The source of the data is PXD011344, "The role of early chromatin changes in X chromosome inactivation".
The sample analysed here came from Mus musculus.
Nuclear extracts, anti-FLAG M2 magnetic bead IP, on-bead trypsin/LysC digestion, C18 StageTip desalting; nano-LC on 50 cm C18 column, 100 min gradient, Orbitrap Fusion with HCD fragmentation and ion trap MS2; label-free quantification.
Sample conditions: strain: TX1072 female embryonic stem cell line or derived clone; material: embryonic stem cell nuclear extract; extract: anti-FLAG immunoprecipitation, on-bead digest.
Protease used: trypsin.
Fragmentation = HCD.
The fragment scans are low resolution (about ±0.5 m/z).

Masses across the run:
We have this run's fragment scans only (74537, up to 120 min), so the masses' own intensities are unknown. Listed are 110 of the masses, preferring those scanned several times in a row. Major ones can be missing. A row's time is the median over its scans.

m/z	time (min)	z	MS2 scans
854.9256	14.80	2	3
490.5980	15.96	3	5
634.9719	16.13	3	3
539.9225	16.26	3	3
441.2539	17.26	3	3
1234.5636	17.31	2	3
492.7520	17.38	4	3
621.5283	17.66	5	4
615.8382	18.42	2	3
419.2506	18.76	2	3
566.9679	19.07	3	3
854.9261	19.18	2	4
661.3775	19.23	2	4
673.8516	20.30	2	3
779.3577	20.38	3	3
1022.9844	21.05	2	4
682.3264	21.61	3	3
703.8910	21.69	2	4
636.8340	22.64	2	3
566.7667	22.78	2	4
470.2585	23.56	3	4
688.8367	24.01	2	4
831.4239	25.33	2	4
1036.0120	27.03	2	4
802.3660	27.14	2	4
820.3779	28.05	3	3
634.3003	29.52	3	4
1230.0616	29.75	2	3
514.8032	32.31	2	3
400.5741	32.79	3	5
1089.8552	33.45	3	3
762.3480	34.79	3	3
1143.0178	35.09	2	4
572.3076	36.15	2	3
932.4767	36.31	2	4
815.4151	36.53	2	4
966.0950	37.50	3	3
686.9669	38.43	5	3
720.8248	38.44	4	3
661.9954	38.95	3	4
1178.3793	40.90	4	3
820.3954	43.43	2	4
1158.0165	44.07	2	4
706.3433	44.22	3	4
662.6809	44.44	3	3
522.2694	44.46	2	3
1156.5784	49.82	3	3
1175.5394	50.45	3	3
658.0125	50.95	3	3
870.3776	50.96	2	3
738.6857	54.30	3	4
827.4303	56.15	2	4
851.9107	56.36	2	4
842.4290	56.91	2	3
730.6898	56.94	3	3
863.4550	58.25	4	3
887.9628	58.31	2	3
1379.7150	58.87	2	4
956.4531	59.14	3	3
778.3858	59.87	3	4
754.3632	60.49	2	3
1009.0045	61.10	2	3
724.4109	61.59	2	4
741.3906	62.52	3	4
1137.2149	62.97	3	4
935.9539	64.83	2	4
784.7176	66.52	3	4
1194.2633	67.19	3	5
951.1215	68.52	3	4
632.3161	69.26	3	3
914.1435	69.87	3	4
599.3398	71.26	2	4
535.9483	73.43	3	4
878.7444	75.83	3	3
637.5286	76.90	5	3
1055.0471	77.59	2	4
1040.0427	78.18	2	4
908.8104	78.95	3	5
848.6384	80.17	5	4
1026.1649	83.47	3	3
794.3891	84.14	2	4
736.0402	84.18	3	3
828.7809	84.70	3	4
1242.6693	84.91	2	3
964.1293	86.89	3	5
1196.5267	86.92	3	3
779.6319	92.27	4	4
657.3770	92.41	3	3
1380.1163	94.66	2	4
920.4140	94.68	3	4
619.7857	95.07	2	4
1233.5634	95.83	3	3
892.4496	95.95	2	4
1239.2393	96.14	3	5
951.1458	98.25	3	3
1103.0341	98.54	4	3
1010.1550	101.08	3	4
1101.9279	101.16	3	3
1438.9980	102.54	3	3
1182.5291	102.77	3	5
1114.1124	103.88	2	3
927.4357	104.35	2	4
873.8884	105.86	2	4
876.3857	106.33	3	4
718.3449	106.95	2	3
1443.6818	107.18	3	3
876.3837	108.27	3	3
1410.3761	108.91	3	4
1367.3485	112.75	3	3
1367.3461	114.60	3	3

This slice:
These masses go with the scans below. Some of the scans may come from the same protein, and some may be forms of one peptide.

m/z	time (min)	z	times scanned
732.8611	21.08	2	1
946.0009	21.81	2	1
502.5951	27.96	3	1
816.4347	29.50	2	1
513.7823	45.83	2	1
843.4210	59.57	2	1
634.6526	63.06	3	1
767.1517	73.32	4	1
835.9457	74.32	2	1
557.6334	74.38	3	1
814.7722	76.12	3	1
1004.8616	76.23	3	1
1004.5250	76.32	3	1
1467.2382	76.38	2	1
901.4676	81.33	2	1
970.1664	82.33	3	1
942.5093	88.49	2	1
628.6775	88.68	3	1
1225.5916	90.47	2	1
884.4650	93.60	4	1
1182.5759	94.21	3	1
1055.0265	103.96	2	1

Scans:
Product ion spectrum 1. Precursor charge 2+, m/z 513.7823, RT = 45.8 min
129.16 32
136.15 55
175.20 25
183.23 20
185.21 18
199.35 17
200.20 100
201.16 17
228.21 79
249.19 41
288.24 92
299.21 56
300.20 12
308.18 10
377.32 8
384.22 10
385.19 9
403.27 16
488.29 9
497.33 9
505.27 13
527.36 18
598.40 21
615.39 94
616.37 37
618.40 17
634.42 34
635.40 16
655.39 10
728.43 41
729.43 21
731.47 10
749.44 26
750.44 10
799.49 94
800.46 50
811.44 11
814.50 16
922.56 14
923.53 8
Putative peptide: NLALPDDIR
Confidence: high
Assignments: 175.20 (y1+); 288.24 (y2+); 403.27 (y3+); 615.39 (y5+); 308.18 (y5++); 728.43 (y6+); 799.49 (y7+); 228.21 (b2+); 299.21 (b3+); 598.40 (y5-NH3+); 200.20 (a2+); 616.37 (y5+ 13C); 729.43 (y6+ 13C); 800.46 (y7+ 13C)

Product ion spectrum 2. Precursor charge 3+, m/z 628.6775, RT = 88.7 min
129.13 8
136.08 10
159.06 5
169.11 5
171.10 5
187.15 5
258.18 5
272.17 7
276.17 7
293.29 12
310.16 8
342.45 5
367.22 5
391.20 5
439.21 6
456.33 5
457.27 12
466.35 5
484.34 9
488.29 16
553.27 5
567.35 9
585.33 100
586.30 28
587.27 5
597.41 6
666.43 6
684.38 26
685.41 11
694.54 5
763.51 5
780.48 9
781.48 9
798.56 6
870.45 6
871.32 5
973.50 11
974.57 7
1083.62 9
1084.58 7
Putative peptide: LGTLVLNSLCSVVPPDEK
Confidence: high
Assignments: 276.17 (y2+); 391.20 (y3+); 488.29 (y4+); 585.33 (y5+); 293.29 (y5++); 684.38 (y6+); 870.45 (y8+); 973.50 (y9+); 171.10 (b2+); 272.17 (b3+); 484.34 (b5+); 597.41 (b6+); 798.56 (b8+); 129.13 (y1-H2O+); 258.18 (y2-H2O+); 567.35 (y5-H2O+); 666.43 (y6-H2O+); 367.22 (b4-H2O+); 466.35 (b5-H2O+); 780.48 (b8-H2O+); 781.48 (b8-NH3+); 1083.62 (b11-H2O+); 586.30 (y5+ 13C); 685.41 (y6+ 13C); 974.57 (y9+ 13C)

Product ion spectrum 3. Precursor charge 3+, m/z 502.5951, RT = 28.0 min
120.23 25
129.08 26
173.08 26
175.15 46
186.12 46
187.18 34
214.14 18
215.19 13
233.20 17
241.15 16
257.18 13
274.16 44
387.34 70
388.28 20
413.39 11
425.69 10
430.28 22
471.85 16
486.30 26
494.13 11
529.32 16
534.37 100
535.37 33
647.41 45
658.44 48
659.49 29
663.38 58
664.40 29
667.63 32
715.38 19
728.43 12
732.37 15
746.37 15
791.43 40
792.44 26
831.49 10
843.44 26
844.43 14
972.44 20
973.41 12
Putative peptide: GDTRVEGQEFIVR
Confidence: high
Assignments: 175.15 (y1+); 387.34 (y3+); 534.37 (y4+); 663.38 (y5+); 791.43 (y6+); 667.63 (y11++); 173.08 (b2+); 430.28 (b4+); 529.32 (b5+); 658.44 (b6+); 715.38 (b7+); 843.44 (b8+); 972.44 (b9+); 257.18 (y2-NH3+); 831.49 (y7-NH3+); 413.39 (b8-H2O++); 274.16 (b3+ or y2+); 120.23 (imm(F)); 388.28 (y3+ 13C); 535.37 (y4+ 13C); 664.40 (y5+ 13C); 792.44 (y6+ 13C); 844.43 (b8+ 13C); 973.41 (b9+ 13C)

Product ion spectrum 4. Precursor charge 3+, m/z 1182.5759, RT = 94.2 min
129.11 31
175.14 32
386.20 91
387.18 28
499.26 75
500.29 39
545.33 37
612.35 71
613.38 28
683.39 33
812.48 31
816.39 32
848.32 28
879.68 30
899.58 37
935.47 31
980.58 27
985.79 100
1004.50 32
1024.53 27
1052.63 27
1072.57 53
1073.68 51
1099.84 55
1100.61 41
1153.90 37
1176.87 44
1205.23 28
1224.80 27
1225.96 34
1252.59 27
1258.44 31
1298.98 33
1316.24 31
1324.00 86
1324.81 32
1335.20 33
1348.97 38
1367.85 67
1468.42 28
Putative peptide: TFHLIAESPEDASQWFSVLSQVHSSTDQEIR selected as M+1
Confidence: medium
Competing matches: TFHLIAESPEDASQWFSVLSQ[Deamidated]VHSSTDQEIR (very low)
The 1 Da shift has two readings: isotope or deamidation.
Assignments, taking the likeliest candidate: 175.14 (y1+); 545.33 (y4+); 935.47 (y8+); 1072.57 (y9+); 1324.00 (y23++); 1099.84 (y29+++); 386.20 (b3+); 499.26 (b4+); 612.35 (b5+); 683.39 (b6+); 812.48 (b7+); 899.58 (b8+); 1348.97 (b24++); 387.18 (b3+ 13C); 613.38 (b5+ 13C)

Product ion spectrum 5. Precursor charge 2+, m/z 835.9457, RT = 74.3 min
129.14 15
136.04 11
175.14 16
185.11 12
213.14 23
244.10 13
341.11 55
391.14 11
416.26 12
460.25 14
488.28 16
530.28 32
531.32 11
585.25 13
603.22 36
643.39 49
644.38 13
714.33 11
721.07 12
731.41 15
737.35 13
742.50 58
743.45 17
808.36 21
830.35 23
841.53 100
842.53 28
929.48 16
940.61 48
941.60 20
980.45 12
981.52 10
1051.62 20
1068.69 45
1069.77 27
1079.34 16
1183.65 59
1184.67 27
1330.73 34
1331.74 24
Putative peptide: PDQFDQVVVLNQLR
Confidence: high
Assignments: 175.14 (y1+); 416.26 (y3+); 530.28 (y4+); 643.39 (y5+); 742.50 (y6+); 841.53 (y7+); 940.61 (y8+); 1068.69 (y9+); 1183.65 (y10+); 1330.73 (y11+); 213.14 (b2+); 341.11 (b3+); 488.28 (b4+); 603.22 (b5+); 731.41 (b6+); 830.35 (b7+); 929.48 (b8+); 1051.62 (y9-NH3+); 721.07 (y12-H2O++); 585.25 (b5-H2O+); 714.33 (b6-NH3+); 185.11 (a2+); 460.25 (a4+); 531.32 (y4+ 13C); 644.38 (y5+ 13C); 743.45 (y6+ 13C); 842.53 (y7+ 13C); 941.60 (y8+ 13C); 1069.77 (y9+ 13C); 1184.67 (y10+ 13C); 1331.74 (y11+ 13C)

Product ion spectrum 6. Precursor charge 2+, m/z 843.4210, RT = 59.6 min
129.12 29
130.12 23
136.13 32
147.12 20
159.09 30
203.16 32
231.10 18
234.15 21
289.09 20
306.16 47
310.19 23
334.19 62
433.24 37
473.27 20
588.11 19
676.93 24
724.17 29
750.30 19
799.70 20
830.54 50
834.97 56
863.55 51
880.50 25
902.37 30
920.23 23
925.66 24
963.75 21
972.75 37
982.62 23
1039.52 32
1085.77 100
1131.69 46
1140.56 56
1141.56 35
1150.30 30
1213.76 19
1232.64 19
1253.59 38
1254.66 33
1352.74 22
Putative peptide: WFVLTHNSLDYYK
Confidence: high
Assignments: 147.12 (y1+); 310.19 (y2+); 473.27 (y3+); 588.11 (y4+); 902.37 (y7+); 1039.52 (y8+); 1140.56 (y9+); 1253.59 (y10+); 1352.74 (y11+); 676.93 (y11++); 750.30 (y12++); 334.19 (b2+); 433.24 (b3+); 1213.76 (b10+); 129.12 (y1-H2O+); 880.50 (b7-H2O+); 306.16 (a2+); 136.13 (imm(Y)); 1141.56 (y9+ 13C); 1254.66 (y10+ 13C)

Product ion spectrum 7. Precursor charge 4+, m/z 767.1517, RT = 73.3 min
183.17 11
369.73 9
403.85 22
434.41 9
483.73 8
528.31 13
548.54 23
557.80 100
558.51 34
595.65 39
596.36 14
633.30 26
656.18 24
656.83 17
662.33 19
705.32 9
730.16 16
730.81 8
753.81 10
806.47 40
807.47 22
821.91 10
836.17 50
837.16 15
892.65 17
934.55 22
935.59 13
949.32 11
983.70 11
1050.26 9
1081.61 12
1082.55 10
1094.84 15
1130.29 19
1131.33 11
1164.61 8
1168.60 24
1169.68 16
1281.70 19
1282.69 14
Putative peptide: RGEGKPLEVFQYEHILSFGAPLANTYK selected as M+1
Confidence: medium
Competing matches: RGEGKPLEVFQ[Deamidated]YEHILSFGAPLANTYK (very low)
The 1 Da shift has two readings: isotope or deamidation.
Assignments, taking the likeliest candidate: 596.36 (y5+); 806.47 (y7+); 403.85 (y7++); 934.55 (y9+); 1081.61 (y10+); 1168.60 (y11+); 1281.70 (y12+); 1050.26 (y18++); 528.31 (b5+); 369.73 (b7++); 434.41 (b8++); 483.73 (b9++); 836.17 (b14++); 892.65 (b15++); 595.65 (b15+++); 949.32 (b16++); 633.30 (b16+++); 662.33 (b17+++); 1094.84 (b19++); 730.16 (b19+++); 1130.29 (b20++); 753.81 (b20+++); 821.91 (y15-H2O++); 983.70 (b17-H2O++); 557.80 (b14+++ or b10++); 807.47 (y7+ 13C); 935.59 (y9+ 13C); 1082.55 (y10+ 13C); 1169.68 (y11+ 13C); 1282.69 (y12+ 13C)

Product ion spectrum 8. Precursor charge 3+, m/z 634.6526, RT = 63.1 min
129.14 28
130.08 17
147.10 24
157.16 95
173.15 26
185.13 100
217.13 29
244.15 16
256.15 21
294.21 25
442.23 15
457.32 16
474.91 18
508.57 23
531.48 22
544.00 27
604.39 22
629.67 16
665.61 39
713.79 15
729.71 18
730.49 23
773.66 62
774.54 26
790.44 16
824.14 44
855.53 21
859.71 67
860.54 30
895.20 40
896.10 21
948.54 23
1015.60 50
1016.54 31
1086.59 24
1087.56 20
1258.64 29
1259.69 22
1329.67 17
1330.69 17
Putative peptide: LAATSEAGDAPWKFYFK
Confidence: high
Assignments: 147.10 (y1+); 294.21 (y2+); 457.32 (y3+); 604.39 (y4+); 1015.60 (y7+); 508.57 (y7++); 1086.59 (y8+); 544.00 (y8++); 1258.64 (y10+); 629.67 (y10++); 1329.67 (y11+); 665.61 (y11++); 729.71 (y12++); 773.66 (y13++); 824.14 (y14++); 859.71 (y15++); 895.20 (y16++); 185.13 (b2+); 256.15 (b3+); 129.14 (y1-H2O+); 157.16 (a2+); 1016.54 (y7+ 13C); 1087.56 (y8+ 13C); 1259.69 (y10+ 13C); 1330.69 (y11+ 13C)

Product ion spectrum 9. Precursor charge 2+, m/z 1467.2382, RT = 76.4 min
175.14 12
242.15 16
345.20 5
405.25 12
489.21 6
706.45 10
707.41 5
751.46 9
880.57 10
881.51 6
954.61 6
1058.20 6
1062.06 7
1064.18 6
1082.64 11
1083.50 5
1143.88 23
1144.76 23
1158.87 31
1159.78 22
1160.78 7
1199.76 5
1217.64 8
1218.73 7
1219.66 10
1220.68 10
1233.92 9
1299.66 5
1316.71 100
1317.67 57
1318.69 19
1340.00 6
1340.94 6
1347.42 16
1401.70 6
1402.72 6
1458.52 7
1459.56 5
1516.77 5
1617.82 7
Putative peptide: LQYLQGDYTPHTSIPPLEEVYSVQR
Confidence: high
Assignments: 175.14 (y1+); 489.21 (y4+); 751.46 (y6+); 880.57 (y7+); 1219.66 (y10+); 1316.71 (y11+); 1516.77 (y13+); 1144.76 (y20++); 242.15 (b2+); 405.25 (b3+); 1082.64 (b9+); 706.45 (y12-H2O++); 1199.76 (y21-H2O++); 1401.70 (y24-H2O++); 881.51 (y7+ 13C); 1083.50 (b9+ 13C); 1317.67 (y11+ 13C)

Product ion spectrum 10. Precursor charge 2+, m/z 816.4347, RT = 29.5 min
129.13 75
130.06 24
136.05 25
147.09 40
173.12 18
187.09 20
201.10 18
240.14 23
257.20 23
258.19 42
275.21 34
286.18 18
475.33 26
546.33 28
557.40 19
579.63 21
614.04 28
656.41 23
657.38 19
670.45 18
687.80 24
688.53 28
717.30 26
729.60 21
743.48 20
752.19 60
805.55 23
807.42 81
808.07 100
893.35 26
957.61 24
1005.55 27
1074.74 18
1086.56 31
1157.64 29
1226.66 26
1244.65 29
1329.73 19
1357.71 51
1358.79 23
Putative peptide: ERQELSLTEASLQK
Confidence: high
Assignments: 147.09 (y1+); 275.21 (y2+); 475.33 (y4+); 546.33 (y5+); 752.19 (y13++); 286.18 (b2+); 656.41 (b5+); 743.48 (b6+); 957.61 (b8+); 1086.56 (b9+); 1157.64 (b10+); 1244.65 (b11+); 1357.71 (b12+); 129.13 (y1-H2O+); 257.20 (y2-H2O+); 1226.66 (b11-H2O+); 258.19 (a2+); 1329.73 (y12-NH3+ or a12+); 807.42 (parent-H2O++); 1358.79 (b12+ 13C)

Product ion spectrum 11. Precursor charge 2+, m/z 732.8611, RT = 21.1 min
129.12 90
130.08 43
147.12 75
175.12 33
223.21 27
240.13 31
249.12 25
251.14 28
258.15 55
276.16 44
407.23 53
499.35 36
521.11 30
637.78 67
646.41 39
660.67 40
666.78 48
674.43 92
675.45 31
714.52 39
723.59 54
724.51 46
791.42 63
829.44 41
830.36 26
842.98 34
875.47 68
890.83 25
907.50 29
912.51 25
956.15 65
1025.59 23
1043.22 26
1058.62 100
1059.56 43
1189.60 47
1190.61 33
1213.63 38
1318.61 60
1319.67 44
Putative peptide: IREQFPGTEMEK
Confidence: fairly high
Assignments: 147.12 (y1+); 276.16 (y2+); 407.23 (y3+); 791.42 (y7+); 674.43 (b5+); 1058.62 (b9+); 1189.60 (b10+); 1318.61 (b11+); 129.12 (y1-H2O+); 912.51 (b8-NH3+); 499.35 (a4+); 646.41 (a5+); 723.59 (parent-H2O++); 675.45 (b5+ 13C); 1059.56 (b9+ 13C); 1190.61 (b10+ 13C); 1319.67 (b11+ 13C)

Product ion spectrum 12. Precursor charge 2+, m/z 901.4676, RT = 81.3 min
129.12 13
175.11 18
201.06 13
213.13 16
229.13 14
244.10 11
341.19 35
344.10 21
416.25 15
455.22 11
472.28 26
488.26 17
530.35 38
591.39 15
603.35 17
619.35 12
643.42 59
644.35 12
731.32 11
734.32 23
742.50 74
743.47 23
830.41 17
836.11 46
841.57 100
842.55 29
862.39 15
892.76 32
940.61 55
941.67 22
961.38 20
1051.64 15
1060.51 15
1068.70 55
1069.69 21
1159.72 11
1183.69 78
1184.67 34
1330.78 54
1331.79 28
Against scan 5, the neutral mass is about 131.04 Da heavier. Recurring here: scan 5's y4+, y5+, y6+, y7+, y8+, y9+, y10+ and y11+. Shifted by that mass: scan 5's b2+ to 344.10 (b3+ here), b3+ to 472.28 (b4+ here), b4+ to 619.35 (b5+ here), b5+ to 734.32 (b6+ here), b6+ to 862.39 (b7+ here).
Putative peptide: MPDQFDQVVVLNQLR
Confidence: high
Assignments: 175.11 (y1+); 416.25 (y3+); 530.35 (y4+); 643.42 (y5+); 742.50 (y6+); 841.57 (y7+); 940.61 (y8+); 1068.70 (y9+); 1183.69 (y10+); 1330.78 (y11+); 836.11 (y14++); 229.13 (b2+); 344.10 (b3+); 472.28 (b4+); 619.35 (b5+); 734.32 (b6+); 862.39 (b7+); 961.38 (b8+); 1060.51 (b9+); 1159.72 (b10+); 1051.64 (y9-NH3+); 455.22 (b4-NH3+); 201.06 (a2+); 591.39 (a5+); 892.76 (parent-H2O++); 644.35 (y5+ 13C); 743.47 (y6+ 13C); 842.55 (y7+ 13C); 941.67 (y8+ 13C); 1069.69 (y9+ 13C); 1184.67 (y10+ 13C); 1331.79 (y11+ 13C)

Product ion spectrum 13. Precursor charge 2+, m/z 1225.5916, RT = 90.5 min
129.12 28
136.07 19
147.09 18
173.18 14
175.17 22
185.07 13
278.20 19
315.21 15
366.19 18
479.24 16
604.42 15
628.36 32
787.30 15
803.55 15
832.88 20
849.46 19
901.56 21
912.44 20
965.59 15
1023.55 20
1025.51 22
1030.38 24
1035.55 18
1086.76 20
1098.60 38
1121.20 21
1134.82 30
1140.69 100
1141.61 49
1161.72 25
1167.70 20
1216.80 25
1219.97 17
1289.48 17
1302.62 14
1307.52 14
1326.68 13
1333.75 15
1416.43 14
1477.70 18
Putative peptide: YMALIKEWPGYGSTLFDVECK
Confidence: fairly high
Assignments: 147.09 (y1+); 1098.60 (y10+); 366.19 (b3+); 479.24 (b4+); 849.46 (b7+); 1035.55 (b8+); 129.12 (y1-H2O+); 1023.55 (y9-H2O+); 1216.80 (parent-H2O++)

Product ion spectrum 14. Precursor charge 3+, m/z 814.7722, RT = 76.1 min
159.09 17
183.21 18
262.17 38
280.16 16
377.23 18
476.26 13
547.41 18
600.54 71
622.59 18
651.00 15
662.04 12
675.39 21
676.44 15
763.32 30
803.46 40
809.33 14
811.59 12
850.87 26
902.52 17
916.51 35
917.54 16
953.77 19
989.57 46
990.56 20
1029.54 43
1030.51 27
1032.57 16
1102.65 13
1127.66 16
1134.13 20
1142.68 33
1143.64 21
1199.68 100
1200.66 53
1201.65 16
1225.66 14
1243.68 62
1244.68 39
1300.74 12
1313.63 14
Putative peptide: SMILRGEEILTPLSVQQAVDSR
Confidence: high
Assignments: 262.17 (y2+); 377.23 (y3+); 476.26 (y4+); 547.41 (y5+); 675.39 (y6+); 803.46 (y7+); 902.52 (y8+); 989.57 (y9+); 1102.65 (y10+); 1199.68 (y11+); 600.54 (y11++); 1300.74 (y12+); 651.00 (y12++); 916.51 (b8+); 1029.54 (b9+); 1142.68 (b10+); 1243.68 (b11+); 622.59 (b11++); 1225.66 (b11-H2O+); 662.04 (b12-H2O++); 811.59 (b15-H2O++); 917.54 (b8+ 13C); 990.56 (y9+ 13C); 1030.51 (b9+ 13C); 1143.64 (b10+ 13C); 1200.66 (y11+ 13C); 1244.68 (b11+ 13C)

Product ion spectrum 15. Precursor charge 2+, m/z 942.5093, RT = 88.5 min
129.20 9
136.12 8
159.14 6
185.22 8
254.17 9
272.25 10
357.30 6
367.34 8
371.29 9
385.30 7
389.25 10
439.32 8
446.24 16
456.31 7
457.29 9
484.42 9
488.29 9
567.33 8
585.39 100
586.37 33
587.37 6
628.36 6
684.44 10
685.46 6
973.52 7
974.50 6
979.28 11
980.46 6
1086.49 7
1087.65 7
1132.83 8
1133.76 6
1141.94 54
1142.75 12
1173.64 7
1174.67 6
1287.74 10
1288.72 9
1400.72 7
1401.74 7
The same neutral mass as scan 2, at another charge and at about the same time. The peaks in common include scan 2's b3+, b5+, y4+, y5+, y6+ and y9+.
Putative peptide: LGTLVLNSLCSVVPPDEK
Confidence: high
Assignments: 488.29 (y4+); 585.39 (y5+); 684.44 (y6+); 973.52 (y9+); 1086.49 (y10+); 1173.64 (y11+); 1287.74 (y12+); 1400.72 (y13+); 272.25 (b3+); 385.30 (b4+); 484.42 (b5+); 129.20 (y1-H2O+); 567.33 (y5-H2O+); 254.17 (b3-H2O+); 367.34 (b4-H2O+); 357.30 (a4+); 456.31 (a5+); 586.37 (y5+ 13C); 685.46 (y6+ 13C); 974.50 (y9+ 13C); 1174.67 (y11+ 13C); 1288.72 (y12+ 13C); 1401.74 (y13+ 13C)

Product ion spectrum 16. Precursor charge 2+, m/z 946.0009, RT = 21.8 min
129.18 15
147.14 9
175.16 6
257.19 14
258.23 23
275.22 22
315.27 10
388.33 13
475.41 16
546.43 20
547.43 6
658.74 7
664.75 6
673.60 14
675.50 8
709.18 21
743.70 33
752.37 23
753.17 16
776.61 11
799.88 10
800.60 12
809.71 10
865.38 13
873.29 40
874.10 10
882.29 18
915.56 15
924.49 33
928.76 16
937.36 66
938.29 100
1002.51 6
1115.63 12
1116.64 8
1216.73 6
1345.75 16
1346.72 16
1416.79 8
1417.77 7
Relative to scan 10, this peptide measures about 259.13 Da heavier. The peaks in common include that scan's y1+, y2+, y4+ and y5+. Moved by the same mass: that scan's b5+ to 915.56 (b7+ here), b6+ to 1002.51 (b8+ here), b8+ to 1216.73 (b10+ here), b9+ to 1345.75 (b11+ here), b10+ to 1416.79 (b12+ here).
Putative peptide: MKERQELSLTEASLQK
Confidence: high
Assignments: 147.14 (y1+); 275.22 (y2+); 388.33 (y3+); 475.41 (y4+); 546.43 (y5+); 675.50 (y6+); 776.61 (y7+); 915.56 (b7+); 1002.51 (b8+); 1115.63 (b9+); 1216.73 (b10+); 1345.75 (b11+); 1416.79 (b12+); 709.18 (b12++); 873.29 (b15++); 129.18 (y1-H2O+); 257.19 (y2-H2O+); 258.23 (y2-NH3+); 673.60 (b11++ or b5+); 752.37 (b13++ or y13++); 937.36 (parent-H2O++); 547.43 (y5+ 13C); 1116.64 (b9+ 13C); 1417.77 (b12+ 13C)

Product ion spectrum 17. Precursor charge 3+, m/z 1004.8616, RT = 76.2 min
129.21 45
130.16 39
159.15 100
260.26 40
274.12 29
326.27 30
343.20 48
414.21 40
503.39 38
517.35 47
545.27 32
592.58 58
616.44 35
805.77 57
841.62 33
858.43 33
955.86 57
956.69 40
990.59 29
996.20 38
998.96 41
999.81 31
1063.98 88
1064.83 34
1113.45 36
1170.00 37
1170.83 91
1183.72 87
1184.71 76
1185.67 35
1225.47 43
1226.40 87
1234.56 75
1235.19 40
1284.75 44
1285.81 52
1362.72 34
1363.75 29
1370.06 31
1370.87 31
Putative peptide: WSSAIQNVTDTKAPIDTPTQQ[Deamidated]LIQDIK
Confidence: low
Competing matches: WSSAIQNVTDTKAPIDTPTQQLIQDIK selected as M+1 (very low); WSSAIQNVTDTKAPIDTPTQ[Deamidated]QLIQDIK (very low)
Assignments, taking the likeliest candidate: 260.26 (y2+); 503.39 (y4+); 616.44 (y5+); 858.43 (y7+); 1285.81 (y11+); 805.77 (y14++); 841.62 (y15++); 955.86 (y17++); 1063.98 (y19++); 1113.45 (y20++); 1170.83 (y21++); 1234.56 (y22++); 1370.06 (y25++); 274.12 (b2+); 545.27 (b5+); 129.21 (y1-H2O+); 343.20 (b3-H2O+); 414.21 (b4-H2O+); 998.96 (parent-H2O+++); 159.15 (imm(W))

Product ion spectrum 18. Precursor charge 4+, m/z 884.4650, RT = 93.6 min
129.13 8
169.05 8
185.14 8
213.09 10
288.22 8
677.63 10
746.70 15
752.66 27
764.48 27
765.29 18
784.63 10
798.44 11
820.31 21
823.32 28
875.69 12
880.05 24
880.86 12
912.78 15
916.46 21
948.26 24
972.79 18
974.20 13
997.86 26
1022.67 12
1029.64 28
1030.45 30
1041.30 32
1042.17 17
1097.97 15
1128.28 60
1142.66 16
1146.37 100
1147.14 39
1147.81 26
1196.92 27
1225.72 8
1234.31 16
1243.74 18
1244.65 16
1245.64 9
Putative peptide: SMILRGEEILTPLSVQ[Deamidated]QAVDSRDSLAMALYAR
Confidence: very low
Competing matches: SMILRGEEILTPLSVQQ[Deamidated]AVDSRDSLAMALYAR (very low)
Localization is not certain.
Assignments, taking the likeliest candidate: 677.63 (y12++); 784.63 (y14++); 997.86 (y18++); 1041.30 (y19++); 1097.97 (y20++); 1146.37 (y21++); 916.46 (b8+); 1029.64 (b9+); 1142.66 (b10+); 1243.74 (b11+); 1225.72 (b11-H2O+); 820.31 (y15++ or b15++); 880.05 (parent-H2O++++); 1244.65 (b11+ 13C)

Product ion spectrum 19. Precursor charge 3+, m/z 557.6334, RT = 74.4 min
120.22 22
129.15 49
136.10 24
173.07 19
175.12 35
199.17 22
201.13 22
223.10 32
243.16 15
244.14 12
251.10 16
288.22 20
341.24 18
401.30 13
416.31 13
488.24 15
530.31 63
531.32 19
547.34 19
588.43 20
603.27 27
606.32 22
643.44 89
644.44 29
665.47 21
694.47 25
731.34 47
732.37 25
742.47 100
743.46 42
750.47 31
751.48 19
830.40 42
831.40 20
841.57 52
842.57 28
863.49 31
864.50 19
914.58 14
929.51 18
Same neutral mass as scan 5, at another charge and at about the same time. The peaks in common include scan 5's b7+, b8+, y1+, y3+, y4+, y5+, y6+ and y7+.
Putative peptide: PDQFDQVVVLNQLR
Confidence: high
Assignments: 175.12 (y1+); 288.22 (y2+); 416.31 (y3+); 530.31 (y4+); 643.44 (y5+); 742.47 (y6+); 841.57 (y7+); 341.24 (b3+); 488.24 (b4+); 603.27 (b5+); 731.34 (b6+); 830.40 (b7+); 929.51 (b8+); 120.22 (imm(F)); 531.32 (y4+ 13C); 644.44 (y5+ 13C); 732.37 (b6+ 13C); 743.46 (y6+ 13C); 831.40 (b7+ 13C); 842.57 (y7+ 13C)

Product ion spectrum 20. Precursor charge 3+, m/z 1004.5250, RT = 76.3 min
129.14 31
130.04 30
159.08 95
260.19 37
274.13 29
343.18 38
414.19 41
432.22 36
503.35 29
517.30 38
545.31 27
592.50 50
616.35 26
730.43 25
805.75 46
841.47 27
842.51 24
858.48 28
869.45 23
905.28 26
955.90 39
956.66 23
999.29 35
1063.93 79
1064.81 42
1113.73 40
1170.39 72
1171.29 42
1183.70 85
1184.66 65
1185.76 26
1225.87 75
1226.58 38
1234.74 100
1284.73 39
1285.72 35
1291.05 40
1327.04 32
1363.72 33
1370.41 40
Putative peptide: WSSAIQNVTDTKAPIDTPTQQLIQDIK
Confidence: high
Assignments: 260.19 (y2+); 503.35 (y4+); 616.35 (y5+); 1183.70 (y10+); 592.50 (y10++); 1284.73 (y11+); 805.75 (y14++); 905.28 (y16++); 955.90 (y17++); 1063.93 (y19++); 1170.39 (y21++); 1291.05 (y23++); 274.13 (b2+); 432.22 (b4+); 545.31 (b5+); 129.14 (y1-H2O+); 343.18 (b3-H2O+); 414.19 (b4-H2O+); 869.45 (b8-NH3+); 858.48 (a8+); 159.08 (imm(W)); 1184.66 (y10+ 13C); 1285.72 (y11+ 13C)

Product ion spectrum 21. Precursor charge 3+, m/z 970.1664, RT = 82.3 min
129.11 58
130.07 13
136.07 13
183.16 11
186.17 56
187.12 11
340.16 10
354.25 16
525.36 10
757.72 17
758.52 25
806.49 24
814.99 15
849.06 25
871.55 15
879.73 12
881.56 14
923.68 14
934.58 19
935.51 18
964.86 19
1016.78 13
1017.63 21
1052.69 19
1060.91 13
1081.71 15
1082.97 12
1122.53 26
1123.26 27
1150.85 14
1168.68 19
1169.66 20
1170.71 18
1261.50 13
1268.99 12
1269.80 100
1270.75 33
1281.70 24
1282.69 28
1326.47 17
Putative peptide: GEGKPLEVFQYEHILSFGAPLANTYK
Confidence: fairly high
Assignments: 525.36 (y4+); 806.49 (y7+); 934.58 (y9+); 1081.71 (y10+); 1168.68 (y11+); 1281.70 (y12+); 1016.78 (b18++); 129.11 (y1-H2O+); 354.25 (b4-H2O+); 757.72 (y14-H2O++ or b13++); 136.07 (imm(Y))

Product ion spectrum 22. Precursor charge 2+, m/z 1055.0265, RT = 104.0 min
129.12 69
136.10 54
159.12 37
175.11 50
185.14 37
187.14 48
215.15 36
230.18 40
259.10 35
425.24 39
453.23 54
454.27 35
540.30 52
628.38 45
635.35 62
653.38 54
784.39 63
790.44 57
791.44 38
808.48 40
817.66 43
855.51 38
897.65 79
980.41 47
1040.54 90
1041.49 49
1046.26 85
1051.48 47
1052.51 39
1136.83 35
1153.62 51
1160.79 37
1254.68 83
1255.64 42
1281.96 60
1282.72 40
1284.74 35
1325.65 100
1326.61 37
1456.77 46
Putative peptide: DSLHSLMATLSSSNPFFVR
Confidence: high
Assignments: 1040.54 (y9+); 1153.62 (y10+); 1254.68 (y11+); 1325.65 (y12+); 1456.77 (y13+); 897.65 (y16++); 453.23 (b4+); 540.30 (b5+); 653.38 (b6+); 784.39 (b7+); 855.51 (b8+); 185.14 (b2-H2O+); 635.35 (b6-H2O+); 425.24 (a4+); 175.11 (y1+ or a2+); 1046.26 (parent-H2O++); 1041.49 (y9+ 13C); 1255.64 (y11+ 13C); 1326.61 (y12+ 13C)

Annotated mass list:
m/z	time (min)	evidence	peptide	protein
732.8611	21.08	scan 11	IREQFPGTEMEK	Myo10
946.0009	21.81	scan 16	MKERQELSLTEASLQK	Myo10
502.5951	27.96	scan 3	GDTRVEGQEFIVR	Myo10
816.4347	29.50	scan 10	ERQELSLTEASLQK	Myo10
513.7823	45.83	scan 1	NLALPDDIR	Myo10
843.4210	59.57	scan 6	WFVLTHNSLDYYK	Myo10
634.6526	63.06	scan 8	LAATSEAGDAPWKFYFK	Myo10
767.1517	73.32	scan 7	RGEGKPLEVFQYEHILSFGAPLANTYK selected as M+1 (uncertain)	Myo10
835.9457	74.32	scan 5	PDQFDQVVVLNQLR	Myo10
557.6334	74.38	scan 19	PDQFDQVVVLNQLR	Myo10
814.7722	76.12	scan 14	SMILRGEEILTPLSVQQAVDSR	Myo10
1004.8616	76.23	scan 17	WSSAIQNVTDTKAPIDTPTQQ[Deamidated]LIQDIK (modification uncertain)	Myo10
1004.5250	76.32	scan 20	WSSAIQNVTDTKAPIDTPTQQLIQDIK	Myo10
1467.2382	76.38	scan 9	LQYLQGDYTPHTSIPPLEEVYSVQR	Myo10
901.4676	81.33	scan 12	MPDQFDQVVVLNQLR	Myo10
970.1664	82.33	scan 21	GEGKPLEVFQYEHILSFGAPLANTYK	Myo10
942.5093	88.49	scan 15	LGTLVLNSLCSVVPPDEK	Myo10
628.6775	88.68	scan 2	LGTLVLNSLCSVVPPDEK	Myo10
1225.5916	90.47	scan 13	YMALIKEWPGYGSTLFDVECK	Myo10
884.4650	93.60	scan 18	SMILRGEEILTPLSVQ[Deamidated]QAVDSRDSLAMALYAR (only a guess)	Myo10, if the peptide is right
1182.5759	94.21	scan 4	TFHLIAESPEDASQWFSVLSQVHSSTDQEIR selected as M+1 (uncertain)	Myo10
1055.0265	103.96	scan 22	DSLHSLMATLSSSNPFFVR	Myo10

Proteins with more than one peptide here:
- Scans 1, 2, 3, 4, 5, 6, 7, 8, 9, 10, 11, 12, 13, 14, 15, 16, 17, 19, 20, 21 and 22: 18 peptides of Unconventional myosin-X (Myo10, F8VQB6). These scans cover residues 377-398, 617-635, 644-658, 692-700, 902-917, 1291-1321, 1388-1400, 1422-1434, 1443-1460, 1492-1518, 1660-1671, 1775-1791, 1839-1863, 1947-1967 and 1989-2015 of its 2062 residues. Scan 18 may belong here too.